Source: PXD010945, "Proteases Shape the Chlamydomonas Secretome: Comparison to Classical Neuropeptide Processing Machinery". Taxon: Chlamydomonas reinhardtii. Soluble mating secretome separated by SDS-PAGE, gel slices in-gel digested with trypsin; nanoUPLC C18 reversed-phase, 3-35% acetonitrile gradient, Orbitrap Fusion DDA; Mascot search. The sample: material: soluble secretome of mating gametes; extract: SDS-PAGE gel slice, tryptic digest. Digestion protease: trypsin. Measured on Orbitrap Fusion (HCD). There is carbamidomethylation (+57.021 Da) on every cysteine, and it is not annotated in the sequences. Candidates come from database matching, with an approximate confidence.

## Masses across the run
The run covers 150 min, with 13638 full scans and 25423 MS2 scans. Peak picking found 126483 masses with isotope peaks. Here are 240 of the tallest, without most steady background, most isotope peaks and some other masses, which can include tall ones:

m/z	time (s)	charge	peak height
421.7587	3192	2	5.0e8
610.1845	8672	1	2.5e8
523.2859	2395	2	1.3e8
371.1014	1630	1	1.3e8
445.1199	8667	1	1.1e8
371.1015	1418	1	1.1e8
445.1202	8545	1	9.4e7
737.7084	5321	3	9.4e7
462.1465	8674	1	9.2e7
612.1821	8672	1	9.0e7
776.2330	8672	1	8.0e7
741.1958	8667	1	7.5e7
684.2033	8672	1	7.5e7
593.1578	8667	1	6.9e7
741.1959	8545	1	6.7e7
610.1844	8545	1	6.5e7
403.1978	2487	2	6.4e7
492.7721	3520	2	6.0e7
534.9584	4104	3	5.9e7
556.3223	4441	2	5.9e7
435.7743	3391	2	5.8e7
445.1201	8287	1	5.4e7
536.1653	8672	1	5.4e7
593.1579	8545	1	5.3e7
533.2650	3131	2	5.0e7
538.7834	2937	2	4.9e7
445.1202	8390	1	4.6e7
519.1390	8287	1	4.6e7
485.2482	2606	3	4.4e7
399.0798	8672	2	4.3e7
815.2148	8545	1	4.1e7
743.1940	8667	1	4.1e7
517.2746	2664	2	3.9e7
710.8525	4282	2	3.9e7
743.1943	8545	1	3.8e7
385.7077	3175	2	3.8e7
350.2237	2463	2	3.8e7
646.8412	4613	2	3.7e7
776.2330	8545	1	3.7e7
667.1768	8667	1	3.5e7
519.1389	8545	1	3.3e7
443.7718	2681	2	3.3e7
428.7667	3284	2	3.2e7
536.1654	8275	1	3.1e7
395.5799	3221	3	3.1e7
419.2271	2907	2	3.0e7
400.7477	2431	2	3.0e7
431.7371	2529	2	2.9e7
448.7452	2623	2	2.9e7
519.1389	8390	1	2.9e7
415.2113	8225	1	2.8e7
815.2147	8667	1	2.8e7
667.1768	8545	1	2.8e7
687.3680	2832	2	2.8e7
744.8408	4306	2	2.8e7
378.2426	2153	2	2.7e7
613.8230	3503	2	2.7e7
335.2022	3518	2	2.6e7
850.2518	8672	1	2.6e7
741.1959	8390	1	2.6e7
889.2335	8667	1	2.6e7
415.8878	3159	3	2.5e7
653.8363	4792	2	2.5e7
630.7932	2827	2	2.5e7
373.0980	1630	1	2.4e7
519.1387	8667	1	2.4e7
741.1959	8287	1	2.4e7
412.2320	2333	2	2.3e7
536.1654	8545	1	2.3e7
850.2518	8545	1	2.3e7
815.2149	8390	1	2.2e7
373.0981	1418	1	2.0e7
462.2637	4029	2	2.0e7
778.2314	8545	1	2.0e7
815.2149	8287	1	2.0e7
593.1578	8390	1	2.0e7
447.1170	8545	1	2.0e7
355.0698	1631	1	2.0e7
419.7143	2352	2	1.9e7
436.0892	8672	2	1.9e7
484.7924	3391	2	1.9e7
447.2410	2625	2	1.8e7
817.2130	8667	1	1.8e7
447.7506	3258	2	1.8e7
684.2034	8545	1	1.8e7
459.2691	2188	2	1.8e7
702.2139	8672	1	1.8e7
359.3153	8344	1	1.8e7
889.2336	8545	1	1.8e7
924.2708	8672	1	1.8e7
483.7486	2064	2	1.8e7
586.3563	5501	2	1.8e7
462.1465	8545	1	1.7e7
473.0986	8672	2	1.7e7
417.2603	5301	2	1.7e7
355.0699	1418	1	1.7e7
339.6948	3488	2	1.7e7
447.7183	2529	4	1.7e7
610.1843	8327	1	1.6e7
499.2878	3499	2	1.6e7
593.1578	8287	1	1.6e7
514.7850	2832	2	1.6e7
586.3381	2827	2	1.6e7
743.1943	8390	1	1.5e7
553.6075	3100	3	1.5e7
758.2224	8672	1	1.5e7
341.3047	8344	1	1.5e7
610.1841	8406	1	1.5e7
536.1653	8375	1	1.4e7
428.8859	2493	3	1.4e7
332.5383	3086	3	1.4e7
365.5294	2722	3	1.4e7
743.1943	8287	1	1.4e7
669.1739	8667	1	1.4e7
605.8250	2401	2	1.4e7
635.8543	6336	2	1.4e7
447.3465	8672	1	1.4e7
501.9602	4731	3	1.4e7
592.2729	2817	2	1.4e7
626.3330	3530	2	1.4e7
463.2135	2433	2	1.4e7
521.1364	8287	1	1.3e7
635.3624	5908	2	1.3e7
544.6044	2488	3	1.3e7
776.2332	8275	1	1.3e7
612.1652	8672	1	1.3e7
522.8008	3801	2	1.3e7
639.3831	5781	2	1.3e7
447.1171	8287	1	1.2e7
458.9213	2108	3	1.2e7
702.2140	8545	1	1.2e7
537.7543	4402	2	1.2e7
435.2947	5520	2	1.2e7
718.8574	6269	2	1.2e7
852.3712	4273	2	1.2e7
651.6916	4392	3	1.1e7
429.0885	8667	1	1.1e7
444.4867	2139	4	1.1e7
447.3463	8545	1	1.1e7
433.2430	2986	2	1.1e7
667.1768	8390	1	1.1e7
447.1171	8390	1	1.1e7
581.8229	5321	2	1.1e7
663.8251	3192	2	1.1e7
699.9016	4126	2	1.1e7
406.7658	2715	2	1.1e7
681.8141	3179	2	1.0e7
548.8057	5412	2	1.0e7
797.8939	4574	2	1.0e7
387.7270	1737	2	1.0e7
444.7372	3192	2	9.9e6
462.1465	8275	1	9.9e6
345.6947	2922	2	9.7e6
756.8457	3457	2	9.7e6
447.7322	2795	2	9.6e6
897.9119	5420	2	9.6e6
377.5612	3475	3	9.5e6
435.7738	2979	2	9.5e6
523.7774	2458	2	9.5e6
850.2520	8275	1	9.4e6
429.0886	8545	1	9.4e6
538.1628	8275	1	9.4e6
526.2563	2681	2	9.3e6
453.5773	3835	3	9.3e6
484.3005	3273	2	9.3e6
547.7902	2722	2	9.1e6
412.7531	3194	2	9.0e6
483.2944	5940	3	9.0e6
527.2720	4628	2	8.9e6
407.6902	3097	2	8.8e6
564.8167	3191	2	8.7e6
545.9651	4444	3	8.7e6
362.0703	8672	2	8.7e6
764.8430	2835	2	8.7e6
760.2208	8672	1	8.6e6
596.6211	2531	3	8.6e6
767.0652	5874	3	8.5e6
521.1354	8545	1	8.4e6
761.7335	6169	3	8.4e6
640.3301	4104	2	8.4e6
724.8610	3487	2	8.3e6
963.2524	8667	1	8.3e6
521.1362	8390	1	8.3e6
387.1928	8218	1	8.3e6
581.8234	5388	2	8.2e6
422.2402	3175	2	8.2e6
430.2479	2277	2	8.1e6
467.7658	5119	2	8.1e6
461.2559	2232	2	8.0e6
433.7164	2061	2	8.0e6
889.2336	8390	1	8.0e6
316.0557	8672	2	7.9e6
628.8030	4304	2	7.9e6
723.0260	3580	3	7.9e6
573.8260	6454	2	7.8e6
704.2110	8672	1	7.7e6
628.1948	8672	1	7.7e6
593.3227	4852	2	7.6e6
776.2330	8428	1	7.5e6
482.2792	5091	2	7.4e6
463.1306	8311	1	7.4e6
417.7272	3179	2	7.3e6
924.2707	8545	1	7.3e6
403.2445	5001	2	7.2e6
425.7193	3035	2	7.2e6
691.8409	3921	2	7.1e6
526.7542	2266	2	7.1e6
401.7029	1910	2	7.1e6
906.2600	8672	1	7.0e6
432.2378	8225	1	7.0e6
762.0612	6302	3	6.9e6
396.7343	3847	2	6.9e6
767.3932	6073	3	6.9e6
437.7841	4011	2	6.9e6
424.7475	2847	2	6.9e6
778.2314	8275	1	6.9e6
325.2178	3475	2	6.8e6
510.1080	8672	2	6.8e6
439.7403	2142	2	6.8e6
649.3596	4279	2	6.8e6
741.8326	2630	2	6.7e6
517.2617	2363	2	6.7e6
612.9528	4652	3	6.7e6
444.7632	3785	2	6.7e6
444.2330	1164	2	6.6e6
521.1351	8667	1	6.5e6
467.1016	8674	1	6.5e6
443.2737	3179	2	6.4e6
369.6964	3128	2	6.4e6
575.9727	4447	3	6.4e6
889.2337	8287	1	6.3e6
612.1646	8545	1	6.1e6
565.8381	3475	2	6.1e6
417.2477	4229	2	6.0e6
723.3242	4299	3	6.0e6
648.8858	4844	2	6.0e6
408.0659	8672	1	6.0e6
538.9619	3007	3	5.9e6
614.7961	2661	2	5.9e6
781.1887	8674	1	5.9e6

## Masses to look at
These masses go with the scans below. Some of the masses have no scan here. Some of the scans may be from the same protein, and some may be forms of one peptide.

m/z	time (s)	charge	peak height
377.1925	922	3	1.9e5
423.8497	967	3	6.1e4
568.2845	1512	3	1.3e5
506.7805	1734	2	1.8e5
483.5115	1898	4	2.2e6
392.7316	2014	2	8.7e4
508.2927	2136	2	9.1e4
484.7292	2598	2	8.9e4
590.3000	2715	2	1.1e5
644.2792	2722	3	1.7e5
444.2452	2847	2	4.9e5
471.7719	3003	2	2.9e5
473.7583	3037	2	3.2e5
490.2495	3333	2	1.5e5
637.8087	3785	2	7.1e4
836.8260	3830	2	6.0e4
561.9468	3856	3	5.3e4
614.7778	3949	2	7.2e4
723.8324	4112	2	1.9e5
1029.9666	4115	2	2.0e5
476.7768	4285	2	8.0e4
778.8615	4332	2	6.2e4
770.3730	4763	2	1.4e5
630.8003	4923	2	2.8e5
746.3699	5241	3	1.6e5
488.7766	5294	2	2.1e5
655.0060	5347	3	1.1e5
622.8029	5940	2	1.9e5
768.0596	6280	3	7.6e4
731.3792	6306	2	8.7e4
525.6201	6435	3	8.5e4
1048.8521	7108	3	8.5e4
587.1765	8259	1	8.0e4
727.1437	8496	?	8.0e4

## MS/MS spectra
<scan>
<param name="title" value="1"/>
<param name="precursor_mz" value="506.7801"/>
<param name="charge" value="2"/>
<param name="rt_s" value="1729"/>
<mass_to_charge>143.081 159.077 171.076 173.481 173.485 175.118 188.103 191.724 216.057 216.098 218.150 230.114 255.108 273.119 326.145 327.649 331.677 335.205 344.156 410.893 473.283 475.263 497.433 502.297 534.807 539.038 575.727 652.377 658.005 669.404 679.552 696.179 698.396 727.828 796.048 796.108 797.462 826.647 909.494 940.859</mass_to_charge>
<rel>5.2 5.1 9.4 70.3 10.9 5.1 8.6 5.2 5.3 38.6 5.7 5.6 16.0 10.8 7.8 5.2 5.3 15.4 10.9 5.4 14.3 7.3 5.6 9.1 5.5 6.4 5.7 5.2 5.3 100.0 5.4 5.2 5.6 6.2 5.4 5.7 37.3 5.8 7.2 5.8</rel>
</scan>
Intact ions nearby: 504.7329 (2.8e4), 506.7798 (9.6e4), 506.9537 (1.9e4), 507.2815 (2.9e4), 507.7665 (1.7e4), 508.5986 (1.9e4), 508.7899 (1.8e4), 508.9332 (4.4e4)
Labelled peaks: 175.118 [y1 +R], 473.283 [y4 +AVQ], 669.404 [y6 +PV], 335.205 [y6^2], 797.462 [y8 +GA], 216.098 [b2 +NT], 273.119 [b3 +G], 344.156 [b4 +A], 652.377 [y6-NH3], 255.108 [b3-H2O], 326.145 [b4-H2O], 188.103 [a2], 159.077 [int(TG)], 230.114 [int(TGA)]
Peptide: NTGAPVAVQR [0.99]
Source protein: UVR domain-containing protein (CHLRE_02g113700v5, A0A2K3E3A4)

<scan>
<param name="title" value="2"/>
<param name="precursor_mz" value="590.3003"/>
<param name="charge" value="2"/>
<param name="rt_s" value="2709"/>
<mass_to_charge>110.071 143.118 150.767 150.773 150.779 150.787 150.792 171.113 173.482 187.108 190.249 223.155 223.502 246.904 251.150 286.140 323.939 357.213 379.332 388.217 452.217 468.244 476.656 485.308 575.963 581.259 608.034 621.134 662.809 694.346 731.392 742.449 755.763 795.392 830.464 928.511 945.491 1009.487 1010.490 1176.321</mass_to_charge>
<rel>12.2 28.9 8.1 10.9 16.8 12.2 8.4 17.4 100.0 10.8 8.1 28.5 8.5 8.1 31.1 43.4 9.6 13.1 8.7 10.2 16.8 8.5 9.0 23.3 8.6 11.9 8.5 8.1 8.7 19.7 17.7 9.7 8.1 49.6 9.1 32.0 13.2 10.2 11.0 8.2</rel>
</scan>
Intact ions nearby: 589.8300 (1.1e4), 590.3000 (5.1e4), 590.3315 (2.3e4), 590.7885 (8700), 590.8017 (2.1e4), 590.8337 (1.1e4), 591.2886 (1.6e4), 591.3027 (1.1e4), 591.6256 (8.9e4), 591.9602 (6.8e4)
Labelled peaks: 452.217 [y4], 581.259 [y5 +E], 694.346 [y6 +L], 795.392 [y7 +T], 1009.487 [y9 +DV], 171.113 [b2 +VA], 286.140 [b3 +D], 388.217 [y4-CH4SO], 731.392 [y7-CH4SO], 830.464 [y8-CH4SO], 945.491 [y9-CH4SO], 468.244 [b5-H2O], 143.118 [a2], 1010.490 [y9 iso1]
Peptide: VADVTLESAM[+15.9949]K [0.99]
Source protein: Uncharacterized protein (CHLRE_02g142126v5, A8JDK1)

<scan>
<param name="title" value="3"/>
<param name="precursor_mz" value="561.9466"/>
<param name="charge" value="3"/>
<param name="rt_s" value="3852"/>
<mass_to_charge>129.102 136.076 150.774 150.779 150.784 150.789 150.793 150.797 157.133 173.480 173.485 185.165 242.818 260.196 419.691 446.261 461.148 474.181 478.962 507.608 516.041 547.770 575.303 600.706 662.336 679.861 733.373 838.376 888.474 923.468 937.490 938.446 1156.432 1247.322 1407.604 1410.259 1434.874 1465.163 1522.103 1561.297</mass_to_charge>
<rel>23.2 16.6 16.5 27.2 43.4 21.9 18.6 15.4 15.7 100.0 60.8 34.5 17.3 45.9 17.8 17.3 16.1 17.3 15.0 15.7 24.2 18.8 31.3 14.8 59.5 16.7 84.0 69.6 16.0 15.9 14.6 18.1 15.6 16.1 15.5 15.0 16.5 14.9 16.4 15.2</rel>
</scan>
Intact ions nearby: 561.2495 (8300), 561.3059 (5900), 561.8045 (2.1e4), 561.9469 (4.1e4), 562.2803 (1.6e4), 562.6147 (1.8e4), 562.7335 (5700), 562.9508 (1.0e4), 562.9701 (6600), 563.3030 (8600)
Labelled peaks: 260.196 [y2 +IK], 446.261 [y4 +AD], 575.303 [y5 +E], 662.336 [y6 +S], 733.373 [y7 +A], 838.376 [b7], 419.691 [b7^2], 129.102 [y1-H2O], 1407.604 [b13-NH3], 136.076 [Imm-Y]
Peptide: KYM[+15.9949]IDNGLASEADIK [0.90]
Source protein: Pyruvate dehydrogenase E1 component subunit alpha (CHLRE_02g099850v5, A0A2K3E272)

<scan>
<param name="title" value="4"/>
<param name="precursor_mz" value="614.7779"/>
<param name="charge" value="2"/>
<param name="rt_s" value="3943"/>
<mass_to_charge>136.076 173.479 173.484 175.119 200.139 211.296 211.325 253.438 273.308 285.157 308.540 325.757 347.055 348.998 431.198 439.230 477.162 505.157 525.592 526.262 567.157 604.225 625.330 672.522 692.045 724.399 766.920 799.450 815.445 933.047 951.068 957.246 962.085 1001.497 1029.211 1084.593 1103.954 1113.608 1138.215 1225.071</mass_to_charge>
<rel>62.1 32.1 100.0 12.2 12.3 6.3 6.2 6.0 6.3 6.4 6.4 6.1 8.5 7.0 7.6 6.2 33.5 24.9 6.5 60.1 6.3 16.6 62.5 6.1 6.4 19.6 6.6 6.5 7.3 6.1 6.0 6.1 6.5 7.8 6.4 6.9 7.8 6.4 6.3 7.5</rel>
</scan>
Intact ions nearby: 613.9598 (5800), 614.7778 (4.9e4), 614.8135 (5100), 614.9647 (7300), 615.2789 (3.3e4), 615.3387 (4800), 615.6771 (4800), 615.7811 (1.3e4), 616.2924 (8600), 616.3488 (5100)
Labelled peaks: 175.119 [y1 +R], 439.230 [y3 +TY], 526.262 [y4 +S], 625.330 [y5 +V], 724.399 [y6 +V], 505.157 [b4], 604.225 [b5 +V], 477.162 [a4], 136.076 [Imm-Y]
Peptide: [-17.0265]-QDDYVVSTYR [0.99]
Source protein: Pyruvate dehydrogenase E1 component subunit alpha (CHLRE_02g099850v5, A0A2K3E272)

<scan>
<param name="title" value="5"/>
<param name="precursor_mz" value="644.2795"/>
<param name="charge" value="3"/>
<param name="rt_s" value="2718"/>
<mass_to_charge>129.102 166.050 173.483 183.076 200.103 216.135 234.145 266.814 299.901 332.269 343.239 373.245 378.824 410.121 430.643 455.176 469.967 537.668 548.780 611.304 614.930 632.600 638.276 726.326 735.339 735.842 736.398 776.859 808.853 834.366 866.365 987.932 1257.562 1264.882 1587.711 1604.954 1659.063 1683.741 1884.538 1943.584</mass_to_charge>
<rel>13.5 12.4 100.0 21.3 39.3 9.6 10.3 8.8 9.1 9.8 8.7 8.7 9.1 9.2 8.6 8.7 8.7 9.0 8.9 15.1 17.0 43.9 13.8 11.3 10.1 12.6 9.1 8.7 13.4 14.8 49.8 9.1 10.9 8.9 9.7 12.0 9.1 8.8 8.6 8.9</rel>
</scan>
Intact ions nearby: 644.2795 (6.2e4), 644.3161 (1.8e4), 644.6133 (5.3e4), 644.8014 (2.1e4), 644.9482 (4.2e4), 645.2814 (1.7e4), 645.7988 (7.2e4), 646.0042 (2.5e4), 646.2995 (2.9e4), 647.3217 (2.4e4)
Labelled peaks: 234.145 [y2 +SK], 611.304 [y5 +FET], 548.780 [y9^2], 735.339 [y12^2 +EED], 808.853 [y13^2 +M[+15.9949]], 866.365 [y14^2 +D], 200.103 [b2 +AQ], 129.102 [y1-H2O], 216.135 [y2-H2O], 726.326 [y12-H2O^2], 776.859 [y13-CH4SO^2], 834.366 [y14-CH4SO^2], 183.076 [b2-NH3], 638.276 [p-H2O^3], 735.842 [y12^2 iso1]
Peptide: AQDM[+15.9949]EEDEEVKFETSK [0.90]
Source protein: RNA helicase (CHLRE_03g199647v5, A0A2K3DZM1)

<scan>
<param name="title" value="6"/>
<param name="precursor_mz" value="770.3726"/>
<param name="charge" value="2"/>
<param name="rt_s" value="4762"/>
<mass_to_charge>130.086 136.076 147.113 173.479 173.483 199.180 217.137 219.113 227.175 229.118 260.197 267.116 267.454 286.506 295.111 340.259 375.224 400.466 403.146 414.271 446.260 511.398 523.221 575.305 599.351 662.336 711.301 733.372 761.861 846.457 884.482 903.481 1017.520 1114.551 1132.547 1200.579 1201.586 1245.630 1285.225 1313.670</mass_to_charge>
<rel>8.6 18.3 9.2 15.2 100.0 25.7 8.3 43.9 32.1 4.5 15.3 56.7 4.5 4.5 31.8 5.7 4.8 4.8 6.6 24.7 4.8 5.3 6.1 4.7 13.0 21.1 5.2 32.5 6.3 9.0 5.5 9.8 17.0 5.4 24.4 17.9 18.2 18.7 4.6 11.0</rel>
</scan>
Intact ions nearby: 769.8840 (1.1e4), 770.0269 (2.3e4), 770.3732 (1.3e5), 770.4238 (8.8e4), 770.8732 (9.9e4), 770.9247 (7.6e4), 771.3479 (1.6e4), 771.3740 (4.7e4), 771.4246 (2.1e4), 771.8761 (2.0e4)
Against scan 3, the neutral mass is about 144.09 Da lighter. Shared peaks include that scan's y2, y4, y5, y6 and y7.
Labelled peaks: 147.113 [y1 +K], 260.197 [y2 +I], 375.224 [y3 +D], 446.260 [y4 +A], 575.305 [y5 +E], 662.336 [y6 +S], 733.372 [y7 +A], 846.457 [y8 +L], 903.481 [y9 +G], 1017.520 [y10 +N], 1132.547 [y11 +D], 1245.630 [y12 +I], 295.111 [b2 +YM], 523.221 [b4 +ID], 130.086 [y1-NH3], 267.116 [a2], 761.861 [p-NH3^2], 229.118 [int(ID)], 403.146 [int(SEAD)], 136.076 [Imm-Y]
Peptide: YMIDNGLASEADIK [0.99]
Source protein: Pyruvate dehydrogenase E1 component subunit alpha (CHLRE_02g099850v5, A0A2K3E272)
Probably co-isolated: ILISNDDGINAPGIK (2+), giving 227.175 [b2], 340.259 [b3], 414.271 [y4], 599.351 [y6], 884.482 [y9], 1200.579 [y12], 1313.670 [y13]

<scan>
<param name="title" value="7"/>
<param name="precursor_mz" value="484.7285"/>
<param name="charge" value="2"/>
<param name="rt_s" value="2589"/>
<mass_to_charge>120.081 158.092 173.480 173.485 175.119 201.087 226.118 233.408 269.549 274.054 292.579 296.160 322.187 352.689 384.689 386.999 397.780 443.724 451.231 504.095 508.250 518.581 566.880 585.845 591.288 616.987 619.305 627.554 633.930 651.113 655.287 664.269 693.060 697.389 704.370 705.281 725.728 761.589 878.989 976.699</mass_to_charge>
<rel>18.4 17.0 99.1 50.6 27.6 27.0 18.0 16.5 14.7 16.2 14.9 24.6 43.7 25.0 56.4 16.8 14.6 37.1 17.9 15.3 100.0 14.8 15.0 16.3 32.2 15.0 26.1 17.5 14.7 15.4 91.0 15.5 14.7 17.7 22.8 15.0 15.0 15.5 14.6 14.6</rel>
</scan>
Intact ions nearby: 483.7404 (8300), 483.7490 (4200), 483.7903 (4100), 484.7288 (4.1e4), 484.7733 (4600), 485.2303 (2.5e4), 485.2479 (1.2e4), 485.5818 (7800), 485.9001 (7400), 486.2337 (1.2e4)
Labelled peaks: 175.119 [y1 +R], 322.187 [y2 +F], 451.231 [y3 +E], 508.250 [y4 +G], 655.287 [y5 +M[+15.9949]], 384.689 [y6^2 +I], 201.087 [b2 +EA], 158.092 [y1-NH3], 591.288 [y5-CH4SO], 704.370 [y6-CH4SO], 352.689 [y6-CH4SO^2], 296.160 [b3-H2O], 120.081 [Imm-F]
Peptide: EAIM[+15.9949]GEFR [0.99]
Source protein: RNA helicase (CHLRE_03g199647v5, A0A2K3DZM1)

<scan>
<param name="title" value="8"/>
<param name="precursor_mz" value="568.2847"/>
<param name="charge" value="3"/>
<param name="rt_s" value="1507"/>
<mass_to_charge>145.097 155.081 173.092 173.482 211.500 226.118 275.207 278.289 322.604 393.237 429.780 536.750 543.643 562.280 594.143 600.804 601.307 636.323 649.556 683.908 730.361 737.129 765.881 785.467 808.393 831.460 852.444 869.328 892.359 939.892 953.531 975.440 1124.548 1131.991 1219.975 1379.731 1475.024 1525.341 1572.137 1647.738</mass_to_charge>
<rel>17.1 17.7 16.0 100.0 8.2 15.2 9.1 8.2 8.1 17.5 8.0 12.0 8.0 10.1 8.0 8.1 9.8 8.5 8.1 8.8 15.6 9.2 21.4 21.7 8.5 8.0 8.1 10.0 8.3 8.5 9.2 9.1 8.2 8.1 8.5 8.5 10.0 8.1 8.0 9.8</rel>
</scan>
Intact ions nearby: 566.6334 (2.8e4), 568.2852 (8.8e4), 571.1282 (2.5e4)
Labelled peaks: 275.207 [y2 +KK], 785.467 [y6], 393.237 [y6^2], 600.804 [y10^2], 636.323 [y11^2 +A], 730.361 [y13^2 +ST], 765.881 [y14^2 +A], 173.092 [b2 +AT], 155.081 [b2-H2O], 226.118 [b3-H2O], 145.097 [a2], 562.280 [p-H2O^3], 601.307 [y10^2 iso1]
Peptide: ATASTAGDQDPHIYKK [0.90]
Source protein: Pyruvate dehydrogenase E1 component subunit alpha (CHLRE_02g099850v5, A0A2K3E272)

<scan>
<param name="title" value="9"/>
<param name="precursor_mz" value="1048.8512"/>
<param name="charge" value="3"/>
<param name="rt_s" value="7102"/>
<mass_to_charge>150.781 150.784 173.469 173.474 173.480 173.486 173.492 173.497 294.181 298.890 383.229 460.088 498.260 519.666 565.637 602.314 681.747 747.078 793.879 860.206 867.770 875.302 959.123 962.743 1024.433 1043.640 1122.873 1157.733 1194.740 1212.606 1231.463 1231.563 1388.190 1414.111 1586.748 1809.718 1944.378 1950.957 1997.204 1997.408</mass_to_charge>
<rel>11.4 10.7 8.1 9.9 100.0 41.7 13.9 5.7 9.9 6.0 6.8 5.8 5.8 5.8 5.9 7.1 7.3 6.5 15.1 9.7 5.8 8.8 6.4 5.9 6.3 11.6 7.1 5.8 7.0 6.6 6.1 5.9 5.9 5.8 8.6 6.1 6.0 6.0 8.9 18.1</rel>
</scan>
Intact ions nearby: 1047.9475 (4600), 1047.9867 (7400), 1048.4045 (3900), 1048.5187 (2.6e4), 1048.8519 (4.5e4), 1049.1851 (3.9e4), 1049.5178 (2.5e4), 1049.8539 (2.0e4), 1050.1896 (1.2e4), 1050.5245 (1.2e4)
Labelled peaks: no ion series assigned
Peptide: no peptide assigned

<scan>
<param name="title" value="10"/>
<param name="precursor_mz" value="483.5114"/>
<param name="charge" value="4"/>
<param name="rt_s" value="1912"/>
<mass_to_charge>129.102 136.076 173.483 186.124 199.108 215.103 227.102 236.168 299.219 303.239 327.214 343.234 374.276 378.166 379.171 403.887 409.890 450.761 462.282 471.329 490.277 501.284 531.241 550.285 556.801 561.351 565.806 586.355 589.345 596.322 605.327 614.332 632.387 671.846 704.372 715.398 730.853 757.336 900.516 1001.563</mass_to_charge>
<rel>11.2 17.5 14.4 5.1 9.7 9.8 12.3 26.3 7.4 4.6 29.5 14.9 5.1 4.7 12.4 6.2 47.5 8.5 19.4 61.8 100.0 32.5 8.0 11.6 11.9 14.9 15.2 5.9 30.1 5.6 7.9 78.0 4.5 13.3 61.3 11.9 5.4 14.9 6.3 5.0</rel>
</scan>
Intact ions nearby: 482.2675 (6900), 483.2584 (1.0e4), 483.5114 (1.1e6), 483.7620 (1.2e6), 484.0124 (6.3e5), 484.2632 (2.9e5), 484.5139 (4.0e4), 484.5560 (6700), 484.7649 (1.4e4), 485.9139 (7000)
Labelled peaks: no ion series assigned
Peptide: none found

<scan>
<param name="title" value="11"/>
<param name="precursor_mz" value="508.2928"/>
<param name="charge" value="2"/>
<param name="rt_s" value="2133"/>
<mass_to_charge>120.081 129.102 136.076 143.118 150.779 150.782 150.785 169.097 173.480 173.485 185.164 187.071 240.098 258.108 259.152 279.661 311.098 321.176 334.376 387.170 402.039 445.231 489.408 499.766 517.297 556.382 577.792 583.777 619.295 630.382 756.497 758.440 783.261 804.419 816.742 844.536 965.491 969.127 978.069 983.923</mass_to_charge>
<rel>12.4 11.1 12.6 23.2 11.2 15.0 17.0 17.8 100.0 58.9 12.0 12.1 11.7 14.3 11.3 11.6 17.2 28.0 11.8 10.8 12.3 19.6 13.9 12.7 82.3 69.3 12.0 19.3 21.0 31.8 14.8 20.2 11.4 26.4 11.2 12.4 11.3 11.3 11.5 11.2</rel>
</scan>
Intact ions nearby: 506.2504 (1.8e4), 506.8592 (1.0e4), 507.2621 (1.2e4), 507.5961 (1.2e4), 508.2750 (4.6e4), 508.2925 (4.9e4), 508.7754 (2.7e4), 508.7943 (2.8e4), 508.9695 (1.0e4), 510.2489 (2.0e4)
Labelled peaks: 556.382 [y5], 756.497 [y7 +SI], 129.102 [y1-H2O]
Peptide: DGSSIPAIKK [0.60] / another sequence or form [0.40]
Source protein: Histone H1 (ch1, Q39576), if the peptide is right
Probably co-isolated: AGEQLPVSSK (2+), giving 258.108 [b3], 321.176 [y3], 517.297 [y5], 630.382 [y6], 758.440 [y7]

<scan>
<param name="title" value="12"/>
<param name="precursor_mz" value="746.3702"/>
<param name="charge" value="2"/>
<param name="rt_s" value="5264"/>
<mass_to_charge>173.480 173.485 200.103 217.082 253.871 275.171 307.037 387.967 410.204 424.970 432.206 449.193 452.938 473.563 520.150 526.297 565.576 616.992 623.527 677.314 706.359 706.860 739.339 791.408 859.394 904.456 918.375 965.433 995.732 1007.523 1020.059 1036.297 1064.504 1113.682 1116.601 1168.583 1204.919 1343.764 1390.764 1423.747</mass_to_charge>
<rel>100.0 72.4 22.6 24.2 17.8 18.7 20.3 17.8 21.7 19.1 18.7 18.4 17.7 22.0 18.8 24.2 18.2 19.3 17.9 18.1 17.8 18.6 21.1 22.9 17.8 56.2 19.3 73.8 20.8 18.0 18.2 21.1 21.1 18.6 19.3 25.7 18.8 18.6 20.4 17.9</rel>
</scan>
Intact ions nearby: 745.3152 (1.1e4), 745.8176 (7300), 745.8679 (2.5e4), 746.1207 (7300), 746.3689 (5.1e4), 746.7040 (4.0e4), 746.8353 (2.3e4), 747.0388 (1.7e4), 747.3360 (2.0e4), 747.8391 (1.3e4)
Labelled peaks: 275.171 [y3 +AGK], 739.339 [y6 +WYD], 965.433 [y8 +PE], 1064.504 [y9 +V], 200.103 [b3 +AGA], 526.297 [b6 +LNV], 410.204 [b5-NH3]
Peptide: AGALNVPEWYDAGK with an M+1 precursor [0.85] / another sequence or form [0.15]

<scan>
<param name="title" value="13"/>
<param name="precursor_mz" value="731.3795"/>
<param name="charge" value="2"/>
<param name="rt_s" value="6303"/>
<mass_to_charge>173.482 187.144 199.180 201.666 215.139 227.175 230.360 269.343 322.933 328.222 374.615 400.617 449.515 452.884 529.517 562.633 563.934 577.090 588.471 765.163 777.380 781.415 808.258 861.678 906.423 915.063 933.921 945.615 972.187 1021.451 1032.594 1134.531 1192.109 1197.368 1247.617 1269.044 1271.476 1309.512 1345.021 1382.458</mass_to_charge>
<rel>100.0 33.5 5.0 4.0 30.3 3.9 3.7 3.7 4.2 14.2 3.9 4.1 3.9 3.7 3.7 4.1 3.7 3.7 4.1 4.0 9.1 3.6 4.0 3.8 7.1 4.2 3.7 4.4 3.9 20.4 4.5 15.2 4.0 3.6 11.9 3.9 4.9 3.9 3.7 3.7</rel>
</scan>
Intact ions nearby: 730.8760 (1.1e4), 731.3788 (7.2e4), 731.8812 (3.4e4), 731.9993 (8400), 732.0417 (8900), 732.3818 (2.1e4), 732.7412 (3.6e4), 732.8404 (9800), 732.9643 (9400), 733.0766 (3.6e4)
Labelled peaks: 777.380 [y7], 906.423 [y8 +E], 1021.451 [y9 +D], 1134.531 [y10 +L], 1247.617 [y11 +I], 215.139 [b2 +TL], 328.222 [b3 +I], 187.144 [a2]
Peptide: TLILDEADEMLAK [0.90]
Source protein: RNA helicase (CHLRE_03g199647v5, A0A2K3DZM1)

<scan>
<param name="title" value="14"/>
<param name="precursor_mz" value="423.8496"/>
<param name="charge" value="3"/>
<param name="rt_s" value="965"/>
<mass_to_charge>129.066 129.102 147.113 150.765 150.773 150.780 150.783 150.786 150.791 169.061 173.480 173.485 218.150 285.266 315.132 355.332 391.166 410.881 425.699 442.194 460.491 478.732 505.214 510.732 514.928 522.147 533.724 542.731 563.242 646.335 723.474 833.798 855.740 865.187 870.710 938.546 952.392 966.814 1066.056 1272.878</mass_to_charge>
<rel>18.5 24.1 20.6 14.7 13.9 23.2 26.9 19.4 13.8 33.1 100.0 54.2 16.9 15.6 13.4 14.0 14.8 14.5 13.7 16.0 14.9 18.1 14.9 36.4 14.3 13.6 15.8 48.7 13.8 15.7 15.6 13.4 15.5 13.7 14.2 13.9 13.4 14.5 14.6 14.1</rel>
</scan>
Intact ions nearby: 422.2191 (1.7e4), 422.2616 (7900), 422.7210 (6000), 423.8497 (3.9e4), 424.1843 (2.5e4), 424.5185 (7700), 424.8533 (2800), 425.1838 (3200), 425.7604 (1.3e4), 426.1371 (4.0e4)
Labelled peaks: 147.113 [y1 +K], 218.150 [y2 +A], 442.194 [y7^2], 542.731 [y10^2 +GGS], 129.102 [y1-H2O], 952.392 [y8-H2O], 505.214 [y9-H2O^2], 510.732 [y10-CH4SO^2], 533.724 [y10-H2O^2], 169.061 [b2-NH3]
Peptide: GQGGSM[+15.9949]HM[+15.9949]FSAK [0.90]
Source protein: Pyruvate dehydrogenase E1 component subunit alpha (CHLRE_02g099850v5, A0A2K3E272)

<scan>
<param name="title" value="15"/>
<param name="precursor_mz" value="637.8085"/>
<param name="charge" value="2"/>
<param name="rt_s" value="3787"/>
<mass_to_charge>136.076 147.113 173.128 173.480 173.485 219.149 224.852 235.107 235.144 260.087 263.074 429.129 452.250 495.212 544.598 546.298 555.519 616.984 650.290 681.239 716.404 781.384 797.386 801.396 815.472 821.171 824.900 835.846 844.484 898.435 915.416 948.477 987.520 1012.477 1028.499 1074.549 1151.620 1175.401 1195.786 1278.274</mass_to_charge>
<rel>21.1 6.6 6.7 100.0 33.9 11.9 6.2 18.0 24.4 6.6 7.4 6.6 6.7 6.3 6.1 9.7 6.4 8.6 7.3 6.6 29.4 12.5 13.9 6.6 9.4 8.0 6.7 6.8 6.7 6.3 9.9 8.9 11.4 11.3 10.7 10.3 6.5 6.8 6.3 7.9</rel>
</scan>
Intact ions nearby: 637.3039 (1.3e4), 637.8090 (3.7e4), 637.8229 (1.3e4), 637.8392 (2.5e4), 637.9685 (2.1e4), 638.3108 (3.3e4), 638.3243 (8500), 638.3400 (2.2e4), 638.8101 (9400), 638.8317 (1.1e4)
Labelled peaks: 147.113 [y1 +K], 797.386 [y7], 898.435 [y8 +T], 1012.477 [y9 +N], 948.477 [y9-CH4SO], 235.144 [a2], 136.076 [Imm-Y]
Peptide: VYNTFDAM[+15.9949]GLK [0.90]
Source protein: RNA helicase (CHLRE_03g199647v5, A0A2K3DZM1)
Probably co-isolated: LSSGDVGLGLNSR (2+), giving 546.298 [y5], 716.404 [y7], 815.472 [y8], 987.520 [y10], 1074.549 [y11]

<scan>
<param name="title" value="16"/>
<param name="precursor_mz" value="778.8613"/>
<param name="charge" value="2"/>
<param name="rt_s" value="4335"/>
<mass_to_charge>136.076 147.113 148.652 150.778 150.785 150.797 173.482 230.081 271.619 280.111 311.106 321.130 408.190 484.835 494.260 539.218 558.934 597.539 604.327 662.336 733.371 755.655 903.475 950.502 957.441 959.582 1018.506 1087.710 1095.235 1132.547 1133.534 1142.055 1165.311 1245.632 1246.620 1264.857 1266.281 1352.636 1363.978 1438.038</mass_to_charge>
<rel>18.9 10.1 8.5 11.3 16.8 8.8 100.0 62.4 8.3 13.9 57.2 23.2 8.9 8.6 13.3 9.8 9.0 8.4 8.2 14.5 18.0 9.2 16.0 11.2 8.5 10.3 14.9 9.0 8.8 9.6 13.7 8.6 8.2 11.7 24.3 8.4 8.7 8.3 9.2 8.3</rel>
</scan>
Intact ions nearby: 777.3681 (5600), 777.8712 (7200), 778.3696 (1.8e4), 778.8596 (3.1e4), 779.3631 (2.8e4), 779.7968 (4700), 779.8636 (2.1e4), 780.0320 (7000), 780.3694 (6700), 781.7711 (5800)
Relative to scan 6, this peptide measures about 16.98 Da heavier. The peaks in common include that scan's y1, y6, y7 and y9.
Labelled peaks: 147.113 [y1 +K], 662.336 [y6], 733.371 [y7 +A], 903.475 [y9 +GL], 1018.506 [y10 +N[+0.9840]], 1133.534 [y11 +D], 1246.620 [y12 +I], 311.106 [b2 +YM[+15.9949]], 539.218 [b4 +ID], 136.076 [Imm-Y]
Peptide: YM[+15.9949]IDN[+0.9840]GLASEADIK [0.99]
Source protein: Pyruvate dehydrogenase E1 component subunit alpha (CHLRE_02g099850v5, A0A2K3E272)

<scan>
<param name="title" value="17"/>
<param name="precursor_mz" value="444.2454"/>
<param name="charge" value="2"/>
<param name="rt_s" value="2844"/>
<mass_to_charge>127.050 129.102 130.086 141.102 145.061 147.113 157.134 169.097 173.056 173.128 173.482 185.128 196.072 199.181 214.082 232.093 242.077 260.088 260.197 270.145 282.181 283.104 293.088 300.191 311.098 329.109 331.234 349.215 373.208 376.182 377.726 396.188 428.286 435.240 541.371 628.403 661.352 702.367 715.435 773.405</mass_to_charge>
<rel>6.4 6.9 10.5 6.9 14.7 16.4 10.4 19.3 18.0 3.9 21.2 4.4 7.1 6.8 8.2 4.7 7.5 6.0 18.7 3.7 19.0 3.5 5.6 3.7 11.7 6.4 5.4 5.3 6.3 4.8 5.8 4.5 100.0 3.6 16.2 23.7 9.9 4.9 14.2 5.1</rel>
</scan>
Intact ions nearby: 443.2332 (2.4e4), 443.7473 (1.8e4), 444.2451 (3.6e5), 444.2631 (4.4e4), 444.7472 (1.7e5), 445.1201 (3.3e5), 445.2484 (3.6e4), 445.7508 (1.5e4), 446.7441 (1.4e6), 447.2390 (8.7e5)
Labelled peaks: 147.113 [y1 +K], 260.197 [y2 +I], 331.234 [y3 +A], 428.286 [y4 +P], 541.371 [y5 +I], 628.403 [y6 +S], 715.435 [y7 +S], 173.056 [b2 +DG], 260.088 [b3 +S], 129.102 [y1-H2O], 130.086 [y1-NH3], 349.215 [y7-H2O^2], 377.726 [y8-H2O^2], 242.077 [b3-H2O], 329.109 [b4-H2O], 145.061 [a2], 232.093 [a3], 435.240 [p-H2O^2], 141.102 [int(PA-CO)], 157.134 [int(AI-CO)], 169.097 [int(PA)], 185.128 [int(AI)], 282.181 [int(IPA)]
Peptide: DGSSIPAIK [0.99]
Source protein: Histone H1 (ch1, Q39576)

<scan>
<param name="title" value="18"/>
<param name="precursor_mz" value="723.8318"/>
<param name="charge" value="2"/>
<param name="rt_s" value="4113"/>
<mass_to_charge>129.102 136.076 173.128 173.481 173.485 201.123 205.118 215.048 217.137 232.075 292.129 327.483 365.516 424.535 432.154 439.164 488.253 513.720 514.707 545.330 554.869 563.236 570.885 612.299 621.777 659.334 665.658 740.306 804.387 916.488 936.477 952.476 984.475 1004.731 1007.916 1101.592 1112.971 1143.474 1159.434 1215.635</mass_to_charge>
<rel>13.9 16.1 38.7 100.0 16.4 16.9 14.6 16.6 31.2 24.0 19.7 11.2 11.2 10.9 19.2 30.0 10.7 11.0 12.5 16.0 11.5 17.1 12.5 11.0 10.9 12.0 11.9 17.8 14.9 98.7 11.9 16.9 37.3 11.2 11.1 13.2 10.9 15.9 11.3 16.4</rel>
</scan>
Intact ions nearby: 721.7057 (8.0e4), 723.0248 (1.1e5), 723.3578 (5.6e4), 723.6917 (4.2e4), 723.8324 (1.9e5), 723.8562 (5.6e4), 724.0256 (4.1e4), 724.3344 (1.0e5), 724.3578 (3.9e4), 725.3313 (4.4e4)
Labelled peaks: 205.118 [y2 +VS], 292.129 [b2 +YQ], 439.164 [b3 +M[+15.9949]], 740.306 [b6 +PGF], 1143.474 [b11], 136.076 [Imm-Y]
Peptide: YQM[+15.9949]PGFSSGTAVVS [0.90]
Source protein: Pyruvate dehydrogenase E1 component subunit alpha (CHLRE_02g099850v5, A0A2K3E272)

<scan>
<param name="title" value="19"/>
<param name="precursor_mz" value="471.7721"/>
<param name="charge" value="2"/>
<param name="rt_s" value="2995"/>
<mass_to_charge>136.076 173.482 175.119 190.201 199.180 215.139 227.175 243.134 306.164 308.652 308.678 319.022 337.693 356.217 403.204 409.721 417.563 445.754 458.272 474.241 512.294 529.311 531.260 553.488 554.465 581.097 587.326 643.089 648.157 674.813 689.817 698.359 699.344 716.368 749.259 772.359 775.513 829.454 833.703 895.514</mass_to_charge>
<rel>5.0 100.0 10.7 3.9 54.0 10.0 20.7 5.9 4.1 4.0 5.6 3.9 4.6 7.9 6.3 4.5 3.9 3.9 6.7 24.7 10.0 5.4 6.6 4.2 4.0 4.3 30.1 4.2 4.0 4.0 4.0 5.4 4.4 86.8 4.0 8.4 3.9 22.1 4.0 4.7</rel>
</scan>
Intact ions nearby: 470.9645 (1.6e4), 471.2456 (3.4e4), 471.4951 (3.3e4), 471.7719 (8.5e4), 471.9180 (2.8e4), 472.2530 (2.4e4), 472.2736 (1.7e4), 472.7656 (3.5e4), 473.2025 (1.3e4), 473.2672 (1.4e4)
Labelled peaks: 175.119 [y1 +R], 403.204 [y3 +NN], 474.241 [y4 +A], 587.326 [y5 +L], 716.368 [y6 +E], 829.454 [y7 +L], 227.175 [b2 +IL], 356.217 [b3 +E], 698.359 [y6-H2O], 699.344 [y6-NH3], 199.180 [a2], 215.139 [int(LE-CO)], 243.134 [int(LE)]
Peptide: ILELANNR [0.99]
Source protein: Uncharacterized protein (CHLRE_08g363700v5, A0A2K3DGN7)

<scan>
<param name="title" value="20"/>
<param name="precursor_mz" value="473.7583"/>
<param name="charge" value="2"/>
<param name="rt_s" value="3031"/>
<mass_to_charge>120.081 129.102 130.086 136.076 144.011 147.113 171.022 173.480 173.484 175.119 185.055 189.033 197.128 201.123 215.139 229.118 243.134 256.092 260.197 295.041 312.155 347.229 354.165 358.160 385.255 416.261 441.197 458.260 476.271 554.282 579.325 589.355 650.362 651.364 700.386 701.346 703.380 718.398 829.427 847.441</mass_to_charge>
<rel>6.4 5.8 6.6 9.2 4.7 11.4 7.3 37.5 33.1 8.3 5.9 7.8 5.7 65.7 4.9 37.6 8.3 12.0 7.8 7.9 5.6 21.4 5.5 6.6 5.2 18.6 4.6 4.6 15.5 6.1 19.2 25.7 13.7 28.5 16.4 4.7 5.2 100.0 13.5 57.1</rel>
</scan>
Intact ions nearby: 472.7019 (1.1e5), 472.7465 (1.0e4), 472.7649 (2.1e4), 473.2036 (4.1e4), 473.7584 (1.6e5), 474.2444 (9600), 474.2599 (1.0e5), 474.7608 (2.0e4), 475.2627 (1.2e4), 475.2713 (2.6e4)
Labelled peaks: 147.113 [y1 +K], 260.197 [y2 +L], 347.229 [y3 +S], 476.271 [y4 +E], 589.355 [y5 +L], 718.398 [y6 +E], 847.441 [y7 +E], 229.118 [b2 +VE], 358.160 [b3 +E], 129.102 [y1-H2O], 130.086 [y1-NH3], 458.260 [y4-H2O], 700.386 [y6-H2O], 829.427 [y7-H2O], 201.123 [a2], 215.139 [int(EL-CO)], 243.134 [int(EL)]
Peptide: VEELESLK [0.99]
Source protein: Uncharacterized protein (CHLRE_08g363700v5, A0A2K3DGN7)

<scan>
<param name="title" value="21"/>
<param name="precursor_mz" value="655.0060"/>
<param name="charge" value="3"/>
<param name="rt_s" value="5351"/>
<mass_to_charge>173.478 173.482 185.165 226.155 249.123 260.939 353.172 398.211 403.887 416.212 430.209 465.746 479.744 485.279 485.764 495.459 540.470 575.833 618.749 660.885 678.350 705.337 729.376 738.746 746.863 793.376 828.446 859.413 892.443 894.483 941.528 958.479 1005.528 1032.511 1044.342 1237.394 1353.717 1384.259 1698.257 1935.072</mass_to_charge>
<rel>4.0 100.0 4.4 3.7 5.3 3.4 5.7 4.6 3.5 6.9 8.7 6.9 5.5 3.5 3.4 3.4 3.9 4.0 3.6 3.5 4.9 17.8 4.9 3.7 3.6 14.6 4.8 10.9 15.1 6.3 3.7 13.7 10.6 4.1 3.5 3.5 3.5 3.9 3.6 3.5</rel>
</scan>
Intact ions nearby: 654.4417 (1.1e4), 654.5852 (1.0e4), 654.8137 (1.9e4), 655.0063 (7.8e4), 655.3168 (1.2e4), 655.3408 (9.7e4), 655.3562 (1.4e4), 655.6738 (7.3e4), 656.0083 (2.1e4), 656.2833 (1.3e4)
Labelled peaks: 678.350 [y6], 793.376 [y7 +D], 892.443 [y8 +V], 1005.528 [y9 +L], 705.337 [b7], 353.172 [b7^2], 859.413 [b9 +PG], 430.209 [b9^2], 958.479 [b10 +V], 479.744 [b10^2], 729.376 [y7-CH4SO], 828.446 [y8-CH4SO], 941.528 [y9-CH4SO], 894.483 [b10-CH4SO]
Peptide: KGPAFGM[+15.9949]PGVLVDGM[+15.9949]DVLK [0.90]
Source protein: Pyruvate dehydrogenase E1 component subunit alpha (CHLRE_02g099850v5, A0A2K3E272)

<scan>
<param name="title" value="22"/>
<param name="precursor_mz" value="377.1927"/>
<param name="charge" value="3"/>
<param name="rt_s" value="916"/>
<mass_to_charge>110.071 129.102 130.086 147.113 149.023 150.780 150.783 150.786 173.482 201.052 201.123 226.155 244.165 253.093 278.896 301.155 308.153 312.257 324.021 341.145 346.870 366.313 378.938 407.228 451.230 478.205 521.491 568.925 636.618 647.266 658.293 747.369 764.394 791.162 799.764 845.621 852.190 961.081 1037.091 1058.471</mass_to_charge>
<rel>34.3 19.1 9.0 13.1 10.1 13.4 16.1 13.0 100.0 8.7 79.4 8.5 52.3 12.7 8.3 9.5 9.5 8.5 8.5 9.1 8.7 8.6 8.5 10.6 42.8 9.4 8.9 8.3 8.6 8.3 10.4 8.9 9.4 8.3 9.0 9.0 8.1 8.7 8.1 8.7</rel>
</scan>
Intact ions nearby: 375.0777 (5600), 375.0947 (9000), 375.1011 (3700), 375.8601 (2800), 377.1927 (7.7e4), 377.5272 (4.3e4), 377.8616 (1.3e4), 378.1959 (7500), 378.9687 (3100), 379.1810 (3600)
Labelled peaks: 147.113 [y1 +K], 244.165 [y2 +P], 407.228 [y3 +Y], 764.394 [y6 +DKN], 451.230 [y7^2 +H], 301.155 [y7^3], 129.102 [y1-H2O], 130.086 [y1-NH3], 226.155 [y2-H2O], 747.369 [y6-NH3], 201.123 [a2], 110.071 [Imm-H]
Peptide: DIHDKNYPK [0.99]
Source protein: Histone H1 (ch1, Q39576)

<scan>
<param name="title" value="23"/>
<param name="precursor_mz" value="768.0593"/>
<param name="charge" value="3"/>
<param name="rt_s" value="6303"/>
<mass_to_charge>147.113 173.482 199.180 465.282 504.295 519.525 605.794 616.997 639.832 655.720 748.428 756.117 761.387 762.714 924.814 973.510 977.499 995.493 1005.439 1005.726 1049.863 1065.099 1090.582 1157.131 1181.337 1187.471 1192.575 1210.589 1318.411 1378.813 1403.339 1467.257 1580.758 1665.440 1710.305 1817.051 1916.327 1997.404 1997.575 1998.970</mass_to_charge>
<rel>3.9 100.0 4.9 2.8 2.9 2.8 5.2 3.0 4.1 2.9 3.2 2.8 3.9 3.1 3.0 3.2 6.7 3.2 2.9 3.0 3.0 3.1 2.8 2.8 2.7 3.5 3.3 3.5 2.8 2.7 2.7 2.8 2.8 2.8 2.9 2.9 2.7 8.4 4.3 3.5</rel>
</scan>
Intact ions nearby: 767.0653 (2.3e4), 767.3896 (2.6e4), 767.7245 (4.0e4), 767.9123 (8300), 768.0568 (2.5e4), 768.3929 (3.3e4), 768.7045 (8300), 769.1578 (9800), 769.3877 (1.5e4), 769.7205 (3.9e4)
Labelled peaks: no ion series assigned
Peptide: unidentified

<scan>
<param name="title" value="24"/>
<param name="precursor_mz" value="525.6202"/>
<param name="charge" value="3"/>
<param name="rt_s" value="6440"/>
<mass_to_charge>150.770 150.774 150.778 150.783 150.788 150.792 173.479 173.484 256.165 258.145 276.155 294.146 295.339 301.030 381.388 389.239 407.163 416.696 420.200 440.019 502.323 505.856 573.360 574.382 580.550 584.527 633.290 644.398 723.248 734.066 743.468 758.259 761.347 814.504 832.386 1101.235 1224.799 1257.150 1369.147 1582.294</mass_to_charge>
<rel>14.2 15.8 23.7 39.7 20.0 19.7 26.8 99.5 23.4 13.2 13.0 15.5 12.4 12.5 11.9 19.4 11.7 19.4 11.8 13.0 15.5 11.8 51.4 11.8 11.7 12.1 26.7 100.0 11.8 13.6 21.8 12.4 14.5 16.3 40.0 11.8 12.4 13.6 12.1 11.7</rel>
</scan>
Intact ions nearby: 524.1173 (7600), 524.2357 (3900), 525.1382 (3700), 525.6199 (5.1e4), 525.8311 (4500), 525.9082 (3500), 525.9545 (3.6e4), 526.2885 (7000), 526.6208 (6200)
Labelled peaks: 276.155 [y2 +EK], 389.239 [y3 +L], 502.323 [y4 +I], 573.360 [y5 +A], 644.398 [y6 +A], 743.468 [y7 +V], 814.504 [y8 +A], 633.290 [b5], 761.347 [b6 +Q], 832.386 [b7 +A], 416.696 [b7^2], 258.145 [y2-H2O], 256.165 [int(AAI)]
Peptide: M[+15.9949]KDIEQAVAAILEK [0.99]
Source protein: Uncharacterized protein (CHLRE_08g363700v5, A0A2K3DGN7)

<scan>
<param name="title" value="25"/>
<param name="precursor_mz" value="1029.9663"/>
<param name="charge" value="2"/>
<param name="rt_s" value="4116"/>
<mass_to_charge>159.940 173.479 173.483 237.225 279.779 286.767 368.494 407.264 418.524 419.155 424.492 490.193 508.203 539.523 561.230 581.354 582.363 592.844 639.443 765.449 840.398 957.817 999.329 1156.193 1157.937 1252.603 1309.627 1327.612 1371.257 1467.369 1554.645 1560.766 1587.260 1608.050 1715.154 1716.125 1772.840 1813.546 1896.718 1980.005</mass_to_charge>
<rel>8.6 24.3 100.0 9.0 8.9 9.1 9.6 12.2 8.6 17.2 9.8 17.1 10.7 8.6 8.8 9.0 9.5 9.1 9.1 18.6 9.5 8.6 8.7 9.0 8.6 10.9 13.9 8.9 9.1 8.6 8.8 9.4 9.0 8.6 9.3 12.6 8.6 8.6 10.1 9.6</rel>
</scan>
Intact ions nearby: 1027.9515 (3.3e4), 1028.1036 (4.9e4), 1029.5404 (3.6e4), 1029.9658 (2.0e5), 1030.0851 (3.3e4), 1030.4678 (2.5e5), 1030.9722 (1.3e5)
Labelled peaks: 407.264 [y3 +FIK], 765.449 [y7], 1252.603 [y12], 1309.627 [y13 +G], 840.398 [y18^2], 508.203 [b5], 419.155 [b4-H2O], 490.193 [b5-H2O], 561.230 [b6-H2O]
Peptide: ESYGAAGNGGGDEEGTTVFIK [0.90]
Source protein: RRM domain-containing protein (CHLRE_06g275100v5, A0A2K3DNK6)

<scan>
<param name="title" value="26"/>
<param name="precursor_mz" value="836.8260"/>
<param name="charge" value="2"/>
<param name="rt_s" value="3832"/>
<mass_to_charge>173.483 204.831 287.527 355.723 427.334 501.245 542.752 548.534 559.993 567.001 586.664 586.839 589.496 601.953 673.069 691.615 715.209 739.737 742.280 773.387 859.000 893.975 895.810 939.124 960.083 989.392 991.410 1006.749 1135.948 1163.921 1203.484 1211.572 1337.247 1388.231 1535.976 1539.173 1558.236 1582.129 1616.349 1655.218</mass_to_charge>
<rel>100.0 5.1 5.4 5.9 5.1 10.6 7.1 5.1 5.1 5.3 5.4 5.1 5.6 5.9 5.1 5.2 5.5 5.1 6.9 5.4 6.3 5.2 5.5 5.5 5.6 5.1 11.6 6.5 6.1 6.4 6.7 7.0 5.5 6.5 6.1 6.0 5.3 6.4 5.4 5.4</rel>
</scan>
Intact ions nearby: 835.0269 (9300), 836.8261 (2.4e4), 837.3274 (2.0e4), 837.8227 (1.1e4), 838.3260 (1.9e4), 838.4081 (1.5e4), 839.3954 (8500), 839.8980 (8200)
Labelled peaks: 501.245 [y3 +YYR], 991.410 [y7], 1203.484 [y9-CH4SO]
Peptide: EFEEM[+15.9949]CAQMYYR [0.60] / another sequence or form [0.40]
Source protein: Pyruvate dehydrogenase E1 component subunit alpha (CHLRE_02g099850v5, A0A2K3E272), if the peptide is right

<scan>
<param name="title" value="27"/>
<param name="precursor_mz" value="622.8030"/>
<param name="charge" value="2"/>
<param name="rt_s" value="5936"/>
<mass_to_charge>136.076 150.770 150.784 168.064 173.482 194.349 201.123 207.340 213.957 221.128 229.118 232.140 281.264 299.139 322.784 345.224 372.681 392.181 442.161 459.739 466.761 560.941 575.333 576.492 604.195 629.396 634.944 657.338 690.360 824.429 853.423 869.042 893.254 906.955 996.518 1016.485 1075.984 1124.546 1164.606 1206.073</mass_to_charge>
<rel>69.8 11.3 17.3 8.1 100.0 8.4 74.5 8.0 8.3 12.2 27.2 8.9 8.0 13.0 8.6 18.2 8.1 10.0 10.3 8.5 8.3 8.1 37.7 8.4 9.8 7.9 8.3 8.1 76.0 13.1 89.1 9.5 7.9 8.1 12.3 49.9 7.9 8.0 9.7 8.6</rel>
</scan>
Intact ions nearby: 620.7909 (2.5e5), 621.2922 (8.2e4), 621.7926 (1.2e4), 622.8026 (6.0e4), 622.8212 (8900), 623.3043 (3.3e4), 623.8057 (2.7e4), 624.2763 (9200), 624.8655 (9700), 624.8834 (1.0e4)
Labelled peaks: 232.140 [y2 +GR], 345.224 [y3 +L], 575.333 [y5 +MV], 690.360 [y6 +D], 853.423 [y7 +Y], 1016.485 [y8 +Y], 229.118 [b2 +DL], 392.181 [b3 +Y], 201.123 [a2], 442.161 [int(YYD)], 136.076 [Imm-Y]
Peptide: DLYYDMVLGR [0.99]
Source protein: Pyruvate dehydrogenase E1 component subunit alpha (CHLRE_02g099850v5, A0A2K3E272)

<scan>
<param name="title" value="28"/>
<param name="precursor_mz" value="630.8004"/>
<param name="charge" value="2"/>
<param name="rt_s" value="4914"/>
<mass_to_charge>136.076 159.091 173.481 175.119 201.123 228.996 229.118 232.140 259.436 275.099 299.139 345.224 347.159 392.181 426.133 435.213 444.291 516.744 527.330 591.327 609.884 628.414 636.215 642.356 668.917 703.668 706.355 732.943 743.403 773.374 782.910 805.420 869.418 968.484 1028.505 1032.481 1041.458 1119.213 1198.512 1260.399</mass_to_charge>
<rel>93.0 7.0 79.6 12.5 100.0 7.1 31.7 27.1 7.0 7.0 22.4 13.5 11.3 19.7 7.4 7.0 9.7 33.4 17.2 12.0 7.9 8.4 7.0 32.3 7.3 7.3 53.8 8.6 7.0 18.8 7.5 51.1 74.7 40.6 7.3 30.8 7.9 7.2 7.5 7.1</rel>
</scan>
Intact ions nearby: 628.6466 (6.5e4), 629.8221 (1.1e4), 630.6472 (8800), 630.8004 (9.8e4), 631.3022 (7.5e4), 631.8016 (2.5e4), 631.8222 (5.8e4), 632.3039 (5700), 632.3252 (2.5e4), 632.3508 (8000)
Compared with scan 27, this peptide measures about 15.99 Da heavier. Shared peaks include scan 27's b2, b3, y2 and y3. Shifted by that mass: scan 27's y5 to 591.327, y6 to 706.355, y7 to 869.418, y8 to 1032.481.
Labelled peaks: 175.119 [y1 +R], 232.140 [y2 +G], 345.224 [y3 +L], 444.291 [y4 +V], 591.327 [y5 +M[+15.9949]], 706.355 [y6 +D], 869.418 [y7 +Y], 435.213 [y7^2], 1032.481 [y8 +Y], 516.744 [y8^2], 229.118 [b2 +DL], 392.181 [b3 +Y], 527.330 [y5-CH4SO], 642.356 [y6-CH4SO], 805.420 [y7-CH4SO], 968.484 [y8-CH4SO], 201.123 [a2], 426.133 [int(YDM[+15.9949])], 136.076 [Imm-Y]
Peptide: DLYYDM[+15.9949]VLGR [0.99]
Source protein: Pyruvate dehydrogenase E1 component subunit alpha (CHLRE_02g099850v5, A0A2K3E272)

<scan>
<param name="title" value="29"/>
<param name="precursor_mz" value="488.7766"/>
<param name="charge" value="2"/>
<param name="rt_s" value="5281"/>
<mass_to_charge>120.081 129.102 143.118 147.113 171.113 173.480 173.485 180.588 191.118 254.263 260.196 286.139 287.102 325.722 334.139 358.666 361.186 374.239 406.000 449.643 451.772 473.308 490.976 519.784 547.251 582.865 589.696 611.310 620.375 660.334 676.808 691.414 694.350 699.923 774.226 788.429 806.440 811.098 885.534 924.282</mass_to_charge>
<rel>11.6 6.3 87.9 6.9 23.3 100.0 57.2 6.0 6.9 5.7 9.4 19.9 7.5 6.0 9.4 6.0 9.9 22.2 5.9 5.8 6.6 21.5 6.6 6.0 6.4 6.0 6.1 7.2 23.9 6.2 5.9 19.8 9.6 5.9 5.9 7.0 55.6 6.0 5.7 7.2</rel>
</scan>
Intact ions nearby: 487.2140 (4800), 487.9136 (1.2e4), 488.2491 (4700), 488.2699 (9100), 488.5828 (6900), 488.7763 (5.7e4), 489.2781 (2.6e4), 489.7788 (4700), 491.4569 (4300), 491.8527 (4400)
Labelled peaks: 147.113 [y1 +K], 260.196 [y2 +L], 374.239 [y3 +N], 473.308 [y4 +V], 620.375 [y5 +F], 691.414 [y6 +A], 806.440 [y7 +D], 171.113 [b2 +GL], 286.139 [b3 +D], 129.102 [y1-H2O], 788.429 [y7-H2O], 143.118 [a2], 334.139 [int(DAF)], 361.186 [int(FVN)], 120.081 [Imm-F]
Peptide: GLDAFVNLK [0.99]
Source protein: Uncharacterized protein (CHLRE_08g363700v5, A0A2K3DGN7)

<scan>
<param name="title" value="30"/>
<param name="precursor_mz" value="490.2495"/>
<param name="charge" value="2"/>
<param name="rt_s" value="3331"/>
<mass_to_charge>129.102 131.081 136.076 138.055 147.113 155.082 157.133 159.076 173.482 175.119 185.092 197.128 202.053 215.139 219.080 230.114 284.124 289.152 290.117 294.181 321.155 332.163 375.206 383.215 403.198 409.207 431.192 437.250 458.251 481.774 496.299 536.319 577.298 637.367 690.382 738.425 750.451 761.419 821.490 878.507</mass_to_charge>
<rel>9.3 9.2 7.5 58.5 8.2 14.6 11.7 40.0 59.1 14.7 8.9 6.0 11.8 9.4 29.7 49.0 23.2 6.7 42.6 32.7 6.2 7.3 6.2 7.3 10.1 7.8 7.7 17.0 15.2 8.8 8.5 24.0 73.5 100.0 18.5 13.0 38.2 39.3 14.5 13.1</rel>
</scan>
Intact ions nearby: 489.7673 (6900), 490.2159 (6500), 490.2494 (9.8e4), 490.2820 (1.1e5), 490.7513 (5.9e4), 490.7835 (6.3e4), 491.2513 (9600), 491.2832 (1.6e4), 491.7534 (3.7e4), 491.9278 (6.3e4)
Labelled peaks: 147.113 [y1 +K], 577.298 [y5], 289.152 [y5^2], 690.382 [y6 +I], 761.419 [y7 +A], 219.080 [b2 +M[+15.9949]A], 290.117 [b3 +A], 403.198 [b4 +I], 129.102 [y1-H2O], 332.163 [y3-NH3], 155.082 [b2-CH4SO], 375.206 [a4], 458.251 [p-CH4SO^2], 431.192 [int(IDAM)]
Peptide: M[+15.9949]AAIIDAMK [0.85] / another sequence or form [0.15]
Source protein: Uncharacterized protein (CHLRE_09g395769v5, A0A2K3DEL0)

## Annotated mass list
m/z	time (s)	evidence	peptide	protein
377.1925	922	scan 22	DIHDKNYPK	ch1
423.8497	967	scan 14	GQGGSM[+15.9949]HM[+15.9949]FSAK	Pyruvate dehydrogenase E1 component subunit alpha (A0A2K3E272)
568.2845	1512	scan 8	ATASTAGDQDPHIYKK	Pyruvate dehydrogenase E1 component subunit alpha (A0A2K3E272)
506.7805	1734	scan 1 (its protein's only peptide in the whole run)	NTGAPVAVQR	UVR domain-containing protein (A0A2K3E3A4) (rests on one peptide)
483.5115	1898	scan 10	unknown	-
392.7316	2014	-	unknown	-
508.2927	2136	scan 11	DGSSIPAIKK (uncertain)	ch1, if the peptide is right
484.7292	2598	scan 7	EAIM[+15.9949]GEFR	RNA helicase (A0A2K3DZM1)
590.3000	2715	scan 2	VADVTLESAM[+15.9949]K	Uncharacterized protein (A8JDK1)
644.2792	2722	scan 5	AQDM[+15.9949]EEDEEVKFETSK	RNA helicase (A0A2K3DZM1)
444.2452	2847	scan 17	DGSSIPAIK	ch1
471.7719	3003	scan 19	ILELANNR	Uncharacterized protein (A0A2K3DGN7)
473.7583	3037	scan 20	VEELESLK	Uncharacterized protein (A0A2K3DGN7)
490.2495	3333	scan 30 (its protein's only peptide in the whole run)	M[+15.9949]AAIIDAMK	Uncharacterized protein (A0A2K3DEL0) (rests on one peptide)
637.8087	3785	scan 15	VYNTFDAM[+15.9949]GLK	RNA helicase (A0A2K3DZM1)
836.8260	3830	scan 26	EFEEM[+15.9949]CAQMYYR (uncertain)	Pyruvate dehydrogenase E1 component subunit alpha (A0A2K3E272), if the peptide is right
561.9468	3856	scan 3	KYM[+15.9949]IDNGLASEADIK	Pyruvate dehydrogenase E1 component subunit alpha (A0A2K3E272)
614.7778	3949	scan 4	[-17.0265]-QDDYVVSTYR	Pyruvate dehydrogenase E1 component subunit alpha (A0A2K3E272)
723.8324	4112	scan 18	YQM[+15.9949]PGFSSGTAVVS	Pyruvate dehydrogenase E1 component subunit alpha (A0A2K3E272)
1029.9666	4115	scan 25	ESYGAAGNGGGDEEGTTVFIK	RRM domain-containing protein (A0A2K3DNK6)
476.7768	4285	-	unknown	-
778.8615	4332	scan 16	YM[+15.9949]IDN[+0.9840]GLASEADIK	Pyruvate dehydrogenase E1 component subunit alpha (A0A2K3E272)
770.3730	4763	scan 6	YMIDNGLASEADIK	Pyruvate dehydrogenase E1 component subunit alpha (A0A2K3E272)
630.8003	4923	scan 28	DLYYDM[+15.9949]VLGR	Pyruvate dehydrogenase E1 component subunit alpha (A0A2K3E272)
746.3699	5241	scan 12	AGALNVPEWYDAGK with an M+1 precursor	-
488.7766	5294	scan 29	GLDAFVNLK	Uncharacterized protein (A0A2K3DGN7)
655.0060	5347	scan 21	KGPAFGM[+15.9949]PGVLVDGM[+15.9949]DVLK	Pyruvate dehydrogenase E1 component subunit alpha (A0A2K3E272)
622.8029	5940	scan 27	DLYYDMVLGR	Pyruvate dehydrogenase E1 component subunit alpha (A0A2K3E272)
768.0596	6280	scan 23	unknown	-
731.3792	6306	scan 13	TLILDEADEMLAK	RNA helicase (A0A2K3DZM1)
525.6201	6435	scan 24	M[+15.9949]KDIEQAVAAILEK	Uncharacterized protein (A0A2K3DGN7)
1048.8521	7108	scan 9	unknown	-
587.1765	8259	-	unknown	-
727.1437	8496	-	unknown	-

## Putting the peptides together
- Scans 3, 4, 6, 8, 14, 16, 18, 21, 27 and 28: 8 peptides of Pyruvate dehydrogenase E1 component subunit alpha (CHLRE_02g099850v5, A0A2K3E272). These scans cover residues 116-125, 163-172, 201-212, 298-331, 390-404 and 453-466 of its 466 residues. Scan 26 may belong here too.
- Scans 5, 7, 13 and 15: 4 peptides of RNA helicase (CHLRE_03g199647v5, A0A2K3DZM1). These scans cover residues 5-20, 24-34, 171-183 and 305-312 of its 399 residues.
- Scans 17 and 22: 2 peptides of Histone H1 (ch1, Q39576). These scans cover residues 45-53 and 63-71 of its 232 residues. Scan 11 may belong here too.
- Scans 19, 20, 24 and 29: 4 peptides of Uncharacterized protein (CHLRE_08g363700v5, A0A2K3DGN7). These scans cover residues 79-92, 116-124, 172-179 and 183-190 of its 340 residues.